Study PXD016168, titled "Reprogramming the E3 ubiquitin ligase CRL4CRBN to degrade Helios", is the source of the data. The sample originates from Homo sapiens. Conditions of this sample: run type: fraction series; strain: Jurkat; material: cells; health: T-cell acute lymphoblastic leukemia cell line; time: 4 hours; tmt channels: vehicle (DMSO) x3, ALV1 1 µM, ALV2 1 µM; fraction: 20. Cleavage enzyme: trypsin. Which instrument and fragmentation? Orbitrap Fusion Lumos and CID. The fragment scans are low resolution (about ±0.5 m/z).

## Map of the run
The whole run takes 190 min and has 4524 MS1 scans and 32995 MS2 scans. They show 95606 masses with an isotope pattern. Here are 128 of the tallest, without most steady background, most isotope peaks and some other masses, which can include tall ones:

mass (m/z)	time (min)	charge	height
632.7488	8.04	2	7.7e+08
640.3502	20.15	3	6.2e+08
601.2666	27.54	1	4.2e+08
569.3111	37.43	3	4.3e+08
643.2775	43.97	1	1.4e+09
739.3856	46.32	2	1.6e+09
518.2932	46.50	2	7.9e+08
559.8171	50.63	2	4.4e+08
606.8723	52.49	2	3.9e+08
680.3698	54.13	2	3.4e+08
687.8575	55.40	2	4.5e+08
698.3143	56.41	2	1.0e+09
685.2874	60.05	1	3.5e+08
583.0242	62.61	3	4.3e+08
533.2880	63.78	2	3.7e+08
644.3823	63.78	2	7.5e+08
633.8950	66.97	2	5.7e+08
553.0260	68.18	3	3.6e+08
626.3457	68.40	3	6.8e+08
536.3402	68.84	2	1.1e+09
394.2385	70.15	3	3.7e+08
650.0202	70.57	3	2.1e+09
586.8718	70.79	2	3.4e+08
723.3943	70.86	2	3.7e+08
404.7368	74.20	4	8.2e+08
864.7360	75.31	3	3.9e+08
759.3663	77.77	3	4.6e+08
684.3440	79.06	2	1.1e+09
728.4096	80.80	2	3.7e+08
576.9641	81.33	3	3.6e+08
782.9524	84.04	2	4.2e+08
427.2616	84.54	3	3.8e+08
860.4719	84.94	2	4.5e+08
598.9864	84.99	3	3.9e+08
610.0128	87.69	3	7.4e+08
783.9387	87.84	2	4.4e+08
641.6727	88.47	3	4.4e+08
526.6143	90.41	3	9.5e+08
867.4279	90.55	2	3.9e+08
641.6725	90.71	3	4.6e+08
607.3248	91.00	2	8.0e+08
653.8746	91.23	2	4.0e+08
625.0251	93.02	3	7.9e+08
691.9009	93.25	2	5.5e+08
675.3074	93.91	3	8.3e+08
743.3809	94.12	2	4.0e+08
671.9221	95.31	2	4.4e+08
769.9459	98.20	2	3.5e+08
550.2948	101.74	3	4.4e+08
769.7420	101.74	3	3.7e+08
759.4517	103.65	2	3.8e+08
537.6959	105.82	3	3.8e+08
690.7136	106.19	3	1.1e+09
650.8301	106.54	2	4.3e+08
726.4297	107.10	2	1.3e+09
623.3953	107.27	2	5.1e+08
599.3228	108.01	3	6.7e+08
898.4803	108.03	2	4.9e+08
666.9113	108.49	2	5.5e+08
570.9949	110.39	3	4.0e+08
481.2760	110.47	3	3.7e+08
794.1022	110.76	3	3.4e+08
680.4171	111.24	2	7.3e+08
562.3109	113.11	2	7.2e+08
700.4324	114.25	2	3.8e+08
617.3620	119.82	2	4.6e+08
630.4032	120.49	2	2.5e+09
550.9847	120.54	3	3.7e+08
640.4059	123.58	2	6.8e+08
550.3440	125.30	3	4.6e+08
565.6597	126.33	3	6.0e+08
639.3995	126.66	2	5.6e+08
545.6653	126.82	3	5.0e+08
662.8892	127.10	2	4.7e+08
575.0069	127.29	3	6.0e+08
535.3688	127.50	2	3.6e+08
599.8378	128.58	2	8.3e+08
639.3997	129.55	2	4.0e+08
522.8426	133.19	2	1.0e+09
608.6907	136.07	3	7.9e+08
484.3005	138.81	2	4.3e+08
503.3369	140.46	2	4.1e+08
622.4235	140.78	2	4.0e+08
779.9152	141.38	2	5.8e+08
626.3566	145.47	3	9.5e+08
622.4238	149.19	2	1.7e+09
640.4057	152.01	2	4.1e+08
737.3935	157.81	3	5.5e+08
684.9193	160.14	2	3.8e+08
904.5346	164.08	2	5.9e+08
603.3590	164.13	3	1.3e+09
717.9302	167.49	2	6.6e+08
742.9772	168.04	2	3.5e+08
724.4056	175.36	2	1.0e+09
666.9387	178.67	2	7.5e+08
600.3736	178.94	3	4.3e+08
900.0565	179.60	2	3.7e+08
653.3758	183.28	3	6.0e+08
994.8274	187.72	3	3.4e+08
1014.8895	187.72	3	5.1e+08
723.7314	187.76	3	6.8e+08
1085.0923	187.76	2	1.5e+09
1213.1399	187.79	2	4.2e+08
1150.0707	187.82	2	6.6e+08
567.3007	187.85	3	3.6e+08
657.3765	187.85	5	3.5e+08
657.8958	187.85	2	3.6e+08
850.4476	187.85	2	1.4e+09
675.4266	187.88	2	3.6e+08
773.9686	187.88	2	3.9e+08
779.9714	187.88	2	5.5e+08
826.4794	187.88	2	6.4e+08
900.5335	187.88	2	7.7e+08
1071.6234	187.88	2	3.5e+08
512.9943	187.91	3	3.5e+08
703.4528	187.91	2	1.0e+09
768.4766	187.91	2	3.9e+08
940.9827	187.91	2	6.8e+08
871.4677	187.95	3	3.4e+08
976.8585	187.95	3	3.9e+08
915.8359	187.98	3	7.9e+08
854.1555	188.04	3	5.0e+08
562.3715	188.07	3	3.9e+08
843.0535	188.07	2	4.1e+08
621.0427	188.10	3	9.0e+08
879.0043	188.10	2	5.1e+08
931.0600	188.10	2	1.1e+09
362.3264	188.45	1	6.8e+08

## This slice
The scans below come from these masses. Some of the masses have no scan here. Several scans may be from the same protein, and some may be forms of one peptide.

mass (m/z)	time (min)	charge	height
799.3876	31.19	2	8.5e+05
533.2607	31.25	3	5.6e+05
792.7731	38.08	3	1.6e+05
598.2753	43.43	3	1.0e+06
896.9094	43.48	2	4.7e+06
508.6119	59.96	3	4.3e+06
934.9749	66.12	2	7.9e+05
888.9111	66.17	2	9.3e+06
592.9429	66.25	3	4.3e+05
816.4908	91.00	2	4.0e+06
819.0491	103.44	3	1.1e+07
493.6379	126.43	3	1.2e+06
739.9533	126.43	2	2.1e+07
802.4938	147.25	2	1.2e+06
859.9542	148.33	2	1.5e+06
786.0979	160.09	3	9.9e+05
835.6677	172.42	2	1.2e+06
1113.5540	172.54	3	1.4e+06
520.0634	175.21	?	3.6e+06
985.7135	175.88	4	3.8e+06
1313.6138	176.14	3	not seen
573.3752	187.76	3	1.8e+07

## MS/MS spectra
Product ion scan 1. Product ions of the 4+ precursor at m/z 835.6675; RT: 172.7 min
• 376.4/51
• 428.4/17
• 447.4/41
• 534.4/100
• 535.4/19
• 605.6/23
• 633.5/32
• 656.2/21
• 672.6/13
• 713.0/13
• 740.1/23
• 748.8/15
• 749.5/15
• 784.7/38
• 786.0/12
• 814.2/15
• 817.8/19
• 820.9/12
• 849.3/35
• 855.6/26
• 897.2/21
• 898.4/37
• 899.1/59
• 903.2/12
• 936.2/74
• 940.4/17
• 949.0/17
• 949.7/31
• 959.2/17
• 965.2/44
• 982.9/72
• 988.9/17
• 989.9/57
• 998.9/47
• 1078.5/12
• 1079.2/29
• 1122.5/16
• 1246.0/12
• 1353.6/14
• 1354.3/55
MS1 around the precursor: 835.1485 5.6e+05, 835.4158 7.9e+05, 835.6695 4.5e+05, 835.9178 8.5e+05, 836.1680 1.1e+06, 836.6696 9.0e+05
Matched peaks:
376.4: y1
447.4: y2
534.4: y3
633.5: y4
672.6: y10++
855.6: b5
428.4: b5++
605.6: b9++
656.2: b10++
784.7: b12++
849.3: b13++
898.4: b14++
949.0: b15++
998.9: b16++
1122.5: b18++
1246.0: b20++
1353.6: b22++
535.4: y3 iso1
Peptide candidates: {"(tmt)-HFIEVPEGATWAEVTVC(cam)SC(cam)SSEVSAK(tmt) selected as M+1": 0.99}
Protein: Tripeptidyl-peptidase 2 (TPP2, P29144)

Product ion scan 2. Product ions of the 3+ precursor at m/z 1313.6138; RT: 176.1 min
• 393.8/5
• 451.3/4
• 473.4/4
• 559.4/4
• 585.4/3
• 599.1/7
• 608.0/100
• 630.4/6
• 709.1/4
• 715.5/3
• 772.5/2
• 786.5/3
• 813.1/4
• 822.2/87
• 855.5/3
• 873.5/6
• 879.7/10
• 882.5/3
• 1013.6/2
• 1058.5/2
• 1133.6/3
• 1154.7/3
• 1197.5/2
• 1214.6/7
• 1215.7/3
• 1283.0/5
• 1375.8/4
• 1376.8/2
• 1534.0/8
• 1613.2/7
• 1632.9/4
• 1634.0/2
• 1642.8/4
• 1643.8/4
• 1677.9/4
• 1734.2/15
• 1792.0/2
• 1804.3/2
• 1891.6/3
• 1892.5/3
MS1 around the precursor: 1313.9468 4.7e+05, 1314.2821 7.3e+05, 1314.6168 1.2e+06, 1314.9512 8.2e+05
Matched peaks:
559.4: y5
630.4: y6
786.5: y7
393.8: y7++
451.3: y8++
1214.6: y11
608.0: y11++
709.1: y13++
1642.8: y15
822.2: y15++
879.7: y16++
1534.0: y28++
1734.2: y32++
473.4: b2
715.5: b4
772.5: b5
873.5: b6
1133.6: b8
1375.8: b10
1632.9: b13
1013.6: y9-NH3
1215.7: y11 iso1
1376.8: b10 iso1
1634.0: b13 iso1
1643.8: y15 iso1
Peptide candidates: {"(tmt)-QDLEGTPYLESGISLFSDDPESDPSEDRAPESAR": 0.90}
Protein: Breast cancer type 1 susceptibility protein (BRCA1, P38398)

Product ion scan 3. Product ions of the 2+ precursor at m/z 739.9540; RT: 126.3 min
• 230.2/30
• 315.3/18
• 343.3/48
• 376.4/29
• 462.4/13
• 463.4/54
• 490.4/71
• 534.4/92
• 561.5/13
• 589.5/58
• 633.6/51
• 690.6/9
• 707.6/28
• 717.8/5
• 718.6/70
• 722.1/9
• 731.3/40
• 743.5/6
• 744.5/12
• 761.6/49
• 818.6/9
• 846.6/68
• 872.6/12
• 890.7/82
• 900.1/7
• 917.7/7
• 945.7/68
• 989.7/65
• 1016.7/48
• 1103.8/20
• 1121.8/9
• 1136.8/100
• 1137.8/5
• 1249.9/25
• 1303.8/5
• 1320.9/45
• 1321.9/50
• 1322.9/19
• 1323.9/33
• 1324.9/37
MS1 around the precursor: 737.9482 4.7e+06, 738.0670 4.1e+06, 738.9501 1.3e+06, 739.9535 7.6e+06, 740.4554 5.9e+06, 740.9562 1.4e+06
Matched peaks:
376.4: y1
463.4: y2
534.4: y3
633.6: y4
761.6: y5
890.7: y6
989.7: y7
1136.8: y8
343.3: b1
490.4: b2
589.5: b3
718.6: b4
846.6: b5
945.7: b6
1016.7: b7
1103.8: b8
743.5: y5-H2O
744.5: y5-NH3
872.6: y6-H2O
315.3: a1
462.4: a2
561.5: a3
690.6: a4
818.6: a5
917.7: a6
731.3: precursor-H2O++
1137.8: y8 iso1
Peptide candidates: {"(tmt)-LFVEQVASK(tmt)": 0.99}
Protein: La-related protein 4 (LARP4, Q71RC2)

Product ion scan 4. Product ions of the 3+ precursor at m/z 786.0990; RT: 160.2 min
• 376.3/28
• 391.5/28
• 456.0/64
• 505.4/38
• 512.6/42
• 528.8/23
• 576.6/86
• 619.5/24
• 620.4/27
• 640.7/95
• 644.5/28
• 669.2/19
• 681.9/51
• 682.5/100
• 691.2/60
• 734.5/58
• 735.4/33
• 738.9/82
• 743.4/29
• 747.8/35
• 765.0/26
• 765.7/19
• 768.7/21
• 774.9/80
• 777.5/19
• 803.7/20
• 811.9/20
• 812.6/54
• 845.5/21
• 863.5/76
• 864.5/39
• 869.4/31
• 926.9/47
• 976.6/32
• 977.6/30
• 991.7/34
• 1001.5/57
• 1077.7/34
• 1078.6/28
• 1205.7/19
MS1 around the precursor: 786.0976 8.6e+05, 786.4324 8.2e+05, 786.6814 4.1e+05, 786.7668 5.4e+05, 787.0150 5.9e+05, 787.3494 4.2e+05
Matched peaks:
376.3: y1
505.4: y2
620.4: y3
734.5: y4
863.5: y5
976.6: y6
1077.7: y7
1205.7: y8
644.5: b4
391.5: b5++
456.0: b6++
512.6: b7++
576.6: b8++
640.7: b9++
691.2: b10++
747.8: b11++
811.9: b12++
869.4: b13++
926.9: b14++
845.5: y5-H2O
735.4: y4 iso1
864.5: y5 iso1
1078.6: y7 iso1
Peptide candidates: {"(tmt)-LSTIHELQQTLENDEK(tmt)": 0.99}
Protein: THO complex subunit 7 (THOC7, Q6I9Y2)

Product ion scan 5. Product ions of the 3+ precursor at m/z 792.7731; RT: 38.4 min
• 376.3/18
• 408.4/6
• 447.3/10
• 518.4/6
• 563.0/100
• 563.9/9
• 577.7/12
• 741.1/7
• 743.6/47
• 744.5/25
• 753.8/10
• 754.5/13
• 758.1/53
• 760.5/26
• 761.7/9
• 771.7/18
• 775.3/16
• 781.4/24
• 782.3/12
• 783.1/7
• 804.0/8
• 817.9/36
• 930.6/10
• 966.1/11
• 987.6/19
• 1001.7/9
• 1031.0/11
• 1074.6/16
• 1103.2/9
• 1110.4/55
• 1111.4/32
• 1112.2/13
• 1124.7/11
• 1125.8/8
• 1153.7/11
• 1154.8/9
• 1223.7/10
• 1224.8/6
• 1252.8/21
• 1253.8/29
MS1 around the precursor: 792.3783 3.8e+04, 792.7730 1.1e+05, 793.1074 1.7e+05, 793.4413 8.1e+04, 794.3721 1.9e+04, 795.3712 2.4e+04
Matched peaks:
447.3: y2
518.4: y3
743.6: y5
1153.7: y9
577.7: y9++
1252.8: y10
781.4: y13++
1031.0: y18++
408.4: b6++
1124.7: b9
563.0: b9++
1223.7: b10
753.8: b13++
817.9: b14++
376.3: y1 or a2
744.5: y5 iso1
1125.8: b9 iso1
1154.8: y9 iso1
1224.8: b10 iso1
Peptide candidates: {"(tmt)-SSPSARPPDVPGQQPQAAK(tmt)": 0.99}
Protein: E3 ubiquitin-protein ligase ZFP91 (ZFP91, Q96JP5)

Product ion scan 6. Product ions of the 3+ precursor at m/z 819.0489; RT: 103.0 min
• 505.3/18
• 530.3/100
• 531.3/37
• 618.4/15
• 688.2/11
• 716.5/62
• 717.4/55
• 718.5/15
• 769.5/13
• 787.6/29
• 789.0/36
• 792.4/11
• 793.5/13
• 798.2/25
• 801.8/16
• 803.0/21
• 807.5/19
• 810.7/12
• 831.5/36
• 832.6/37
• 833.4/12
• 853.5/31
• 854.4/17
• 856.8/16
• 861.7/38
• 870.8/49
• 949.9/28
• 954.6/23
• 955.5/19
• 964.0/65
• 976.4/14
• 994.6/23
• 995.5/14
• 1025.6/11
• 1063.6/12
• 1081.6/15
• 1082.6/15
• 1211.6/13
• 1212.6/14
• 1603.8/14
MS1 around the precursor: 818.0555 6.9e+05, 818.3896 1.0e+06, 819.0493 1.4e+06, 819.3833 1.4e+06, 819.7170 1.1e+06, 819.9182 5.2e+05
Matched peaks:
530.3: y5
716.5: y6
853.5: y7
954.6: y8
1025.6: y9
1211.6: y11
688.2: y12++
505.3: b2
618.4: b3
831.5: b5
994.6: b6
1081.6: b7
801.8: b12++
870.8: b13++
1063.6: b7-H2O
976.4: y17++ or b6-H2O
531.3: y5 iso1
854.4: y7 iso1
995.5: b6 iso1
Peptide candidates: {"(tmt)-C(cam)DLVNYSYGEATHWPNSGR": 0.99}
Protein: Tripeptidyl-peptidase 2 (TPP2, P29144)

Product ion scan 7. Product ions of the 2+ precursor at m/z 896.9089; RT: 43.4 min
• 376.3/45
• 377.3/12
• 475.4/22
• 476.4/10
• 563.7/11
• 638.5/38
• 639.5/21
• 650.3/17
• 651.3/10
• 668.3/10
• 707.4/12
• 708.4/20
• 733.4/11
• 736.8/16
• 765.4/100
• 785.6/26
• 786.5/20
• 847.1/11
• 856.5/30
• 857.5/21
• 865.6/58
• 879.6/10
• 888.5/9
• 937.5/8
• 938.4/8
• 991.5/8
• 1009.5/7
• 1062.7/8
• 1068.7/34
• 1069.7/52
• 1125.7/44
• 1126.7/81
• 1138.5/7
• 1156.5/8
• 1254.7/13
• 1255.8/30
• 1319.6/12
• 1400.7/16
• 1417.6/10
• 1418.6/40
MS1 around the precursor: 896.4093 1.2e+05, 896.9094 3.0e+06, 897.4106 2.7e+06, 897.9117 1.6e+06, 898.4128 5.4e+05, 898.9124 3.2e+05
Matched peaks:
376.3: y1
475.4: y2
638.5: y3
785.6: y4
856.5: y5
1068.7: y7
1125.7: y8
563.7: y8++
1254.7: y9
765.4: y12++
668.3: b6
937.5: b9
1417.6: b13
650.3: b6-H2O
707.4: b7-H2O
991.5: b10-NH3
1138.5: b11-NH3
377.3: y1 iso1
639.5: y3 iso1
857.5: y5 iso1
Peptide candidates: {"TYGGC(cam)EGPDAM(ox)YVK(tmt)": 0.99}
Protein: Elongin-C (ELOC, Q15369)

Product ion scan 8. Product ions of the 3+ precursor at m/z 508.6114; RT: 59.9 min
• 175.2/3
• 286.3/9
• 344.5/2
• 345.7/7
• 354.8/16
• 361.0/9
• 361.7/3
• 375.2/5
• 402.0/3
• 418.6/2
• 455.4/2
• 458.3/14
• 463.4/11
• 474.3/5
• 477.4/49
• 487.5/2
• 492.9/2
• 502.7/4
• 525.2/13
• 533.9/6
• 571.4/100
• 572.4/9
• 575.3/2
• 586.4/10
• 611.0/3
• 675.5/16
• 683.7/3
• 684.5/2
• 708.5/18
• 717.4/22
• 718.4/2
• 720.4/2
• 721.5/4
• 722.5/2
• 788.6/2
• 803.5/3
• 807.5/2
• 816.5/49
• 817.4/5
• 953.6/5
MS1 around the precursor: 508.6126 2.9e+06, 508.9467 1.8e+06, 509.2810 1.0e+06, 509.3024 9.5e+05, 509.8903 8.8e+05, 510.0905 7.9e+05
Matched peaks:
175.2: y1
375.2: y3
474.3: y4
571.4: y5
708.5: y6
354.8: y6++
807.5: y7
533.9: y9++
458.3: b2
586.4: b3
717.4: b4
816.5: b5
953.6: b6
477.4: b6++
575.3: b8++
611.0: b9++
675.5: b10++
286.3: y5++ or y2-H2O
572.4: y5 iso1
718.4: b4 iso1
817.4: b5 iso1
Peptide candidates: {"(tmt)-LDQMVHPVAER": 0.99}
Protein: RNA polymerase I-specific transcription initiation factor RRN3 (RRN3, Q9NYV6)

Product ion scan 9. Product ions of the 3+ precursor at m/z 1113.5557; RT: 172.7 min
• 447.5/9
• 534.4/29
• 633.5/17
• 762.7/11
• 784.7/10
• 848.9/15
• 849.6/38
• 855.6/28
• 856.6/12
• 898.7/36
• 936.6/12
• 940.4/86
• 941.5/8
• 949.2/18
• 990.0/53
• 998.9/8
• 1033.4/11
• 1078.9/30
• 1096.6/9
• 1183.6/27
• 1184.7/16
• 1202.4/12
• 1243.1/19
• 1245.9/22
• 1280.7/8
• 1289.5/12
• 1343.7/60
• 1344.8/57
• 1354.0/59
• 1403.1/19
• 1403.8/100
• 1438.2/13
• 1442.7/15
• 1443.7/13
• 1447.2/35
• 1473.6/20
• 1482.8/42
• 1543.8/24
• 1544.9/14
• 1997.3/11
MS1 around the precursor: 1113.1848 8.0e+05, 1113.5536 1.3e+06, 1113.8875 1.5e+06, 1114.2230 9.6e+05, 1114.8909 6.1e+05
Matched peaks:
447.5: y2
534.4: y3
633.5: y4
762.7: y5
849.6: y6
936.6: y7
1096.6: y8
1183.6: y9
1343.7: y10
1442.7: y11
1543.8: y12
855.6: b5
784.7: b12++
848.9: b13++
898.7: b14++
949.2: b15++
998.9: b16++
1078.9: b17++
1202.4: b19++
1245.9: b20++
1289.5: b21++
1354.0: b22++
1403.1: b23++
1447.2: b24++
856.6: b5 iso1
1184.7: y9 iso1
1344.8: y10 iso1
1443.7: y11 iso1
1544.9: y12 iso1
Peptide candidates: {"(tmt)-HFIEVPEGATWAEVTVC(cam)SC(cam)SSEVSAK(tmt)": 0.99}
Protein: Tripeptidyl-peptidase 2 (TPP2, P29144)

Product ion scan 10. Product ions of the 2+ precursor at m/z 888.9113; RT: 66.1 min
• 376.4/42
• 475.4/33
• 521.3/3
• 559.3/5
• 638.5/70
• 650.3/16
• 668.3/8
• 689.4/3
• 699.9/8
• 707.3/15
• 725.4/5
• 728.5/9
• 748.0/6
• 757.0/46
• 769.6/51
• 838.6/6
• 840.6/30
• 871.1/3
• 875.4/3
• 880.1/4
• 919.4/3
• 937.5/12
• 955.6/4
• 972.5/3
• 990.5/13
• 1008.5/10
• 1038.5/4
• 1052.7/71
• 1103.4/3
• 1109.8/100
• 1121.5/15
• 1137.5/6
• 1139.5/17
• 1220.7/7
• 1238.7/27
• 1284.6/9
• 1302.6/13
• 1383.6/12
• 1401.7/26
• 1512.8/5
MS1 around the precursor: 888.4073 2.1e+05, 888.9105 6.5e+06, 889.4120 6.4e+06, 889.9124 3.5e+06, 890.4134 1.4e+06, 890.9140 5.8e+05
Relative to scan 7, this peptide measures about 16.00 Da lighter. The peaks in common include scan 7's b6, b9, y1, y2 and y3. Shifted by that mass: scan 7's b13 to 1401.7, y4 to 769.6, y5 to 840.6, y7 to 1052.7, y8 to 1109.8.
Matched peaks:
376.4: y1
475.4: y2
638.5: y3
769.6: y4
840.6: y5
955.6: y6
1052.7: y7
1109.8: y8
1238.7: y9
699.9: y10++
728.5: y11++
1512.8: y12
757.0: y12++
838.6: y13++
668.3: b6
725.4: b7
937.5: b9
1008.5: b10
1139.5: b11
1302.6: b12
1401.7: b13
1220.7: y9-H2O
748.0: y12-H2O++
521.3: b5-H2O
650.3: b6-H2O
707.3: b7-H2O
919.4: b9-H2O
990.5: b10-H2O
1121.5: b11-H2O
1284.6: b12-H2O
1383.6: b13-H2O
880.1: precursor-H2O++
Peptide candidates: {"TYGGC(cam)EGPDAMYVK(tmt)": 0.99}
Protein: Elongin-C (ELOC, Q15369)

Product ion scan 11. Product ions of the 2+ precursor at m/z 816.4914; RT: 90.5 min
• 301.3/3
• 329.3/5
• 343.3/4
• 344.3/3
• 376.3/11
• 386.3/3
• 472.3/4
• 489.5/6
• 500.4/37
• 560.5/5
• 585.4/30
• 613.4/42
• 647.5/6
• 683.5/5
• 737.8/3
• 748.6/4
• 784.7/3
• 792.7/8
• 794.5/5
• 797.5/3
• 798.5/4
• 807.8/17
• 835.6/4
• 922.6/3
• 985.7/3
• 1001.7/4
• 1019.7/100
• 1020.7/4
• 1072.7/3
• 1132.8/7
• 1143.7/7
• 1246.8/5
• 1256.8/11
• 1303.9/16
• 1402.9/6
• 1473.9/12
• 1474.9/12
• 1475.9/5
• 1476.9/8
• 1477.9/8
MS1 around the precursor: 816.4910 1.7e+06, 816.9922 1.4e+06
Matched peaks:
376.3: y1
489.5: y2
560.5: y3
647.5: y4
748.6: y5
835.6: y6
922.6: y7
1019.7: y8
1132.8: y9
1246.8: y10
1303.9: y11
329.3: b1
386.3: b2
500.4: b3
613.4: b4
797.5: b6
985.7: b8
1072.7: b9
1143.7: b10
1256.8: b11
1001.7: y8-H2O
301.3: a1
585.4: a4
807.8: precursor-H2O++
1020.7: y8 iso1
Peptide candidates: {"(tmt)-VGNIPSSTSALK(tmt)": 0.99}
Protein: Breast cancer type 1 susceptibility protein (BRCA1, P38398)

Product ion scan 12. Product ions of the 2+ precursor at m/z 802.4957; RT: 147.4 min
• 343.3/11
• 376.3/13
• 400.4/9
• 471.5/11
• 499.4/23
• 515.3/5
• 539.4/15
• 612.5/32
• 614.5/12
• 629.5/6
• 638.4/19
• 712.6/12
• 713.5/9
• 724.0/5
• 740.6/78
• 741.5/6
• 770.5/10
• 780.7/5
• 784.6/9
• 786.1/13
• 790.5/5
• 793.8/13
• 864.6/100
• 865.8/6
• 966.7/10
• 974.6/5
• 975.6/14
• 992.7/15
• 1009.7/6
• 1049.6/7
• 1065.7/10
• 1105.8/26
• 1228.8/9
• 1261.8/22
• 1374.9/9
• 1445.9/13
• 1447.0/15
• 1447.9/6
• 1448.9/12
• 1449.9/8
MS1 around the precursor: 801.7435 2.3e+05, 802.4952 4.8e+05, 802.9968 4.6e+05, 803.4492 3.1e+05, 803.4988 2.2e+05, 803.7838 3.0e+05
Matched peaks:
376.3: y1
539.4: y2
638.4: y3
864.6: y5
992.7: y6
1105.8: y7
1261.8: y9
343.3: b1
400.4: b2
499.4: b3
612.5: b4
740.6: b5
966.7: b7
1065.7: b8
1228.8: b9
974.6: y6-H2O
975.6: y6-NH3
471.5: a3
712.6: a5
793.8: precursor-H2O++
741.5: b5 iso1
865.8: y5 iso1
Peptide candidates: {"(tmt)-LGVLQPEVYK(tmt)": 0.99}
Protein: Breast cancer type 1 susceptibility protein (BRCA1, P38398)

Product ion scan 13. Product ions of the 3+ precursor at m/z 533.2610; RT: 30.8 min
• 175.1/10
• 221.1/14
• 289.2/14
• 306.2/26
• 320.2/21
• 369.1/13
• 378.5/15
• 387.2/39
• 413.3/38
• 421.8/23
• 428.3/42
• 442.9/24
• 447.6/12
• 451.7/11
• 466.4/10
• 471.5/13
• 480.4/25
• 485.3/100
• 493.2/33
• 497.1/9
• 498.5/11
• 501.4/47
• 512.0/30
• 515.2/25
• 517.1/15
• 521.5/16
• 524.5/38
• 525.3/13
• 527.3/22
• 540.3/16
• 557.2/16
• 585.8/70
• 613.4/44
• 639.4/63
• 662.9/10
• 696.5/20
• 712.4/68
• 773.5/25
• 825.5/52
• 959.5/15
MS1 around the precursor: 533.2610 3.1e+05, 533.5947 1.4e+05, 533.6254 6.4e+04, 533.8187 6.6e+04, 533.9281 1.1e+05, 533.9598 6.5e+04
Matched peaks:
175.1: y1
428.3: y4
485.3: y5
613.4: y6
773.5: y7
387.2: y7++
451.7: y8++
959.5: y9
480.4: y9++
540.3: b2
639.4: b3
320.2: b3++
696.5: b4
825.5: b5
413.3: b5++
493.2: b6++
557.2: b7++
585.8: b8++
662.9: b10++
712.4: b11++
442.9: y8-H2O++
471.5: y9-H2O++
527.3: precursor-H2O+++
Peptide candidates: {"(tmt)-M(ox)YVGEC(cam)QGPGVR": 0.99}
Protein: Rab3 GTPase-activating protein catalytic subunit (RAB3GAP1, Q15042)

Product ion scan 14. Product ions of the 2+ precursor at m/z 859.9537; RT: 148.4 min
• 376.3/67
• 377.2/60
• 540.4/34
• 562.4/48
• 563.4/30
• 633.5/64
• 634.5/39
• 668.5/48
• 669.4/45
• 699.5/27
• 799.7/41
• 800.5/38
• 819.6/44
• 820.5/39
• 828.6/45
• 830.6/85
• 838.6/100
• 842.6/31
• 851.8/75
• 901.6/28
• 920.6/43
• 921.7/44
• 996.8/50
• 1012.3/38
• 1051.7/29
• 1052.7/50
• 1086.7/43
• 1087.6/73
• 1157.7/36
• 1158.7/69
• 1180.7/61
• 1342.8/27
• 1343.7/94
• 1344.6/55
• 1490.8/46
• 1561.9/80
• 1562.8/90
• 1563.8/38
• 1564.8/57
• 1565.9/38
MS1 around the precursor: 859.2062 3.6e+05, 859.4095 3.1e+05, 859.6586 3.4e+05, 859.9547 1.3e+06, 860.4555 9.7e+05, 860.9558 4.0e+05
Matched peaks:
376.3: y1
562.4: y2
633.5: y3
819.6: y5
920.6: y6
1051.7: y7
1342.8: y9
540.4: b2
668.5: b3
1086.7: b7
1157.7: b8
1343.7: b9
1344.6: b9 iso1
Peptide candidates: {"(tmt)-FYQMTGEAWK(tmt)": 0.99}
Protein: UBX domain-containing protein 8 (UBXN8, O00124)

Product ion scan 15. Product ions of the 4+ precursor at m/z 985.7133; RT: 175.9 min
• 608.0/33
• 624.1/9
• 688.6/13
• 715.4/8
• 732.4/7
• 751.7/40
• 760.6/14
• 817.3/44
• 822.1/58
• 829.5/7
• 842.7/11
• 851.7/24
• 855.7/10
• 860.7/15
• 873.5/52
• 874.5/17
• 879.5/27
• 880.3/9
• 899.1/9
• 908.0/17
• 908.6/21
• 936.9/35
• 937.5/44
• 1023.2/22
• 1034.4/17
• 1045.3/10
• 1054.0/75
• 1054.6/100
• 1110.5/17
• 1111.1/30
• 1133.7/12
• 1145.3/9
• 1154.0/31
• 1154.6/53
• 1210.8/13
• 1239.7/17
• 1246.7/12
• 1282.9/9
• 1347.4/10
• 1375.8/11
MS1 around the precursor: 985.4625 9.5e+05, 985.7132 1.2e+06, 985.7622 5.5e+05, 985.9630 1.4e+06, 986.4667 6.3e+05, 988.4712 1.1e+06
Matched peaks:
608.0: y11++
822.1: y15++
879.5: y16++
936.9: y17++
1054.0: y19++
1110.5: y20++
1154.0: y21++
1210.8: y22++
1282.9: y24++
1347.4: y25++
715.4: b4
873.5: b6
1133.7: b8
1246.7: b9
1375.8: b10
860.7: b14++
1034.4: b17++
874.5: b6 iso1
Peptide candidates: {"(tmt)-QDLEGTPYLESGISLFSDDPESDPSEDRAPESAR selected as M+1": 0.90}
Protein: Breast cancer type 1 susceptibility protein (BRCA1, P38398)

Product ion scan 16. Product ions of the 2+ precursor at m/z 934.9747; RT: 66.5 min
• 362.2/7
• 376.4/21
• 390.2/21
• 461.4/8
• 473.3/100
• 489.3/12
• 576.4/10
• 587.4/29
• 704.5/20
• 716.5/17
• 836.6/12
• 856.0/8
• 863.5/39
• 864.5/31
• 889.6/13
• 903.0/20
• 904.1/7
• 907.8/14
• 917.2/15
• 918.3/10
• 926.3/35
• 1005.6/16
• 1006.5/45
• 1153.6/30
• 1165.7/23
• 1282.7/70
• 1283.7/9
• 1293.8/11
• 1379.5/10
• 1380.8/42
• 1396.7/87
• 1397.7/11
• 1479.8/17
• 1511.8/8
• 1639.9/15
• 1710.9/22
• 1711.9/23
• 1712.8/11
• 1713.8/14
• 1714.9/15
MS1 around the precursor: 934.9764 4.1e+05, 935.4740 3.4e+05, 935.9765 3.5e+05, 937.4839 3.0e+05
Matched peaks:
376.4: y1
473.3: y2
587.4: y3
716.5: y4
863.5: y5
1005.6: y7
1165.7: y8
1293.8: y9
1380.8: y10
1479.8: y11
390.2: b1
489.3: b2
576.4: b3
704.5: b4
1006.5: b7
1153.6: b8
1282.7: b9
1396.7: b10
362.2: a1
461.4: a2
836.6: a5
926.3: precursor-H2O++
1283.7: b9 iso1
1397.7: b10 iso1
Peptide candidates: {"(tmt)-C(cam)VSQC(cam)AAFENPK(tmt)": 0.99}
Protein: Breast cancer type 1 susceptibility protein (BRCA1, P38398)

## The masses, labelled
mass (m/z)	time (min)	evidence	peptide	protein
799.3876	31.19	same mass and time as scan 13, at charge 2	(tmt)-M(ox)YVGEC(cam)QGPGVR	RAB3GAP1
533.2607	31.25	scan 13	(tmt)-M(ox)YVGEC(cam)QGPGVR	RAB3GAP1
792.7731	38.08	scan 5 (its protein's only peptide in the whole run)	(tmt)-SSPSARPPDVPGQQPQAAK(tmt)	ZFP91 (rests on one peptide)
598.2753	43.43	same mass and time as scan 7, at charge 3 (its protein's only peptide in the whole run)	TYGGC(cam)EGPDAM(ox)YVK(tmt)	ELOC (rests on one peptide)
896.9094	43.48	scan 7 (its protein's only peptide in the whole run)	TYGGC(cam)EGPDAM(ox)YVK(tmt)	ELOC (rests on one peptide)
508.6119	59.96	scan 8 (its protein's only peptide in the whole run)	(tmt)-LDQMVHPVAER	RRN3 (rests on one peptide)
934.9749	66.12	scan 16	(tmt)-C(cam)VSQC(cam)AAFENPK(tmt)	BRCA1
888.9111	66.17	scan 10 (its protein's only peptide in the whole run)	TYGGC(cam)EGPDAMYVK(tmt)	ELOC (rests on one peptide)
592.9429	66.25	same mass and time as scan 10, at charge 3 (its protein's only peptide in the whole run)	TYGGC(cam)EGPDAMYVK(tmt)	ELOC (rests on one peptide)
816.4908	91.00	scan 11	(tmt)-VGNIPSSTSALK(tmt)	BRCA1
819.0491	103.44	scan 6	(tmt)-C(cam)DLVNYSYGEATHWPNSGR	TPP2
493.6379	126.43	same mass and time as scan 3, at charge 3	(tmt)-LFVEQVASK(tmt)	LARP4
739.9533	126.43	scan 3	(tmt)-LFVEQVASK(tmt)	LARP4
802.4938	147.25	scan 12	(tmt)-LGVLQPEVYK(tmt)	BRCA1
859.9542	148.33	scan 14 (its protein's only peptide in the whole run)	(tmt)-FYQMTGEAWK(tmt)	UBXN8 (rests on one peptide)
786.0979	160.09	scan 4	(tmt)-LSTIHELQQTLENDEK(tmt)	THOC7
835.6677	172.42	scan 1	(tmt)-HFIEVPEGATWAEVTVC(cam)SC(cam)SSEVSAK(tmt) selected as M+1	TPP2
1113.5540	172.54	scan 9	(tmt)-HFIEVPEGATWAEVTVC(cam)SC(cam)SSEVSAK(tmt)	TPP2
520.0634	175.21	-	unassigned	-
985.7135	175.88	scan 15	(tmt)-QDLEGTPYLESGISLFSDDPESDPSEDRAPESAR selected as M+1	BRCA1
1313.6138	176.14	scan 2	(tmt)-QDLEGTPYLESGISLFSDDPESDPSEDRAPESAR	BRCA1
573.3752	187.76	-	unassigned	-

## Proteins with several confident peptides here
- Scans 1, 6 and 9: 2 peptides of Tripeptidyl-peptidase 2 (TPP2, P29144). These scans cover residues 322-340 and 662-687 of its 1249 residues.
- Scans 2, 11, 12, 15 and 16: 4 peptides of Breast cancer type 1 susceptibility protein (BRCA1, P38398). These scans cover residues 801-812, 1086-1095 and 1556-1601 of its 1863 residues.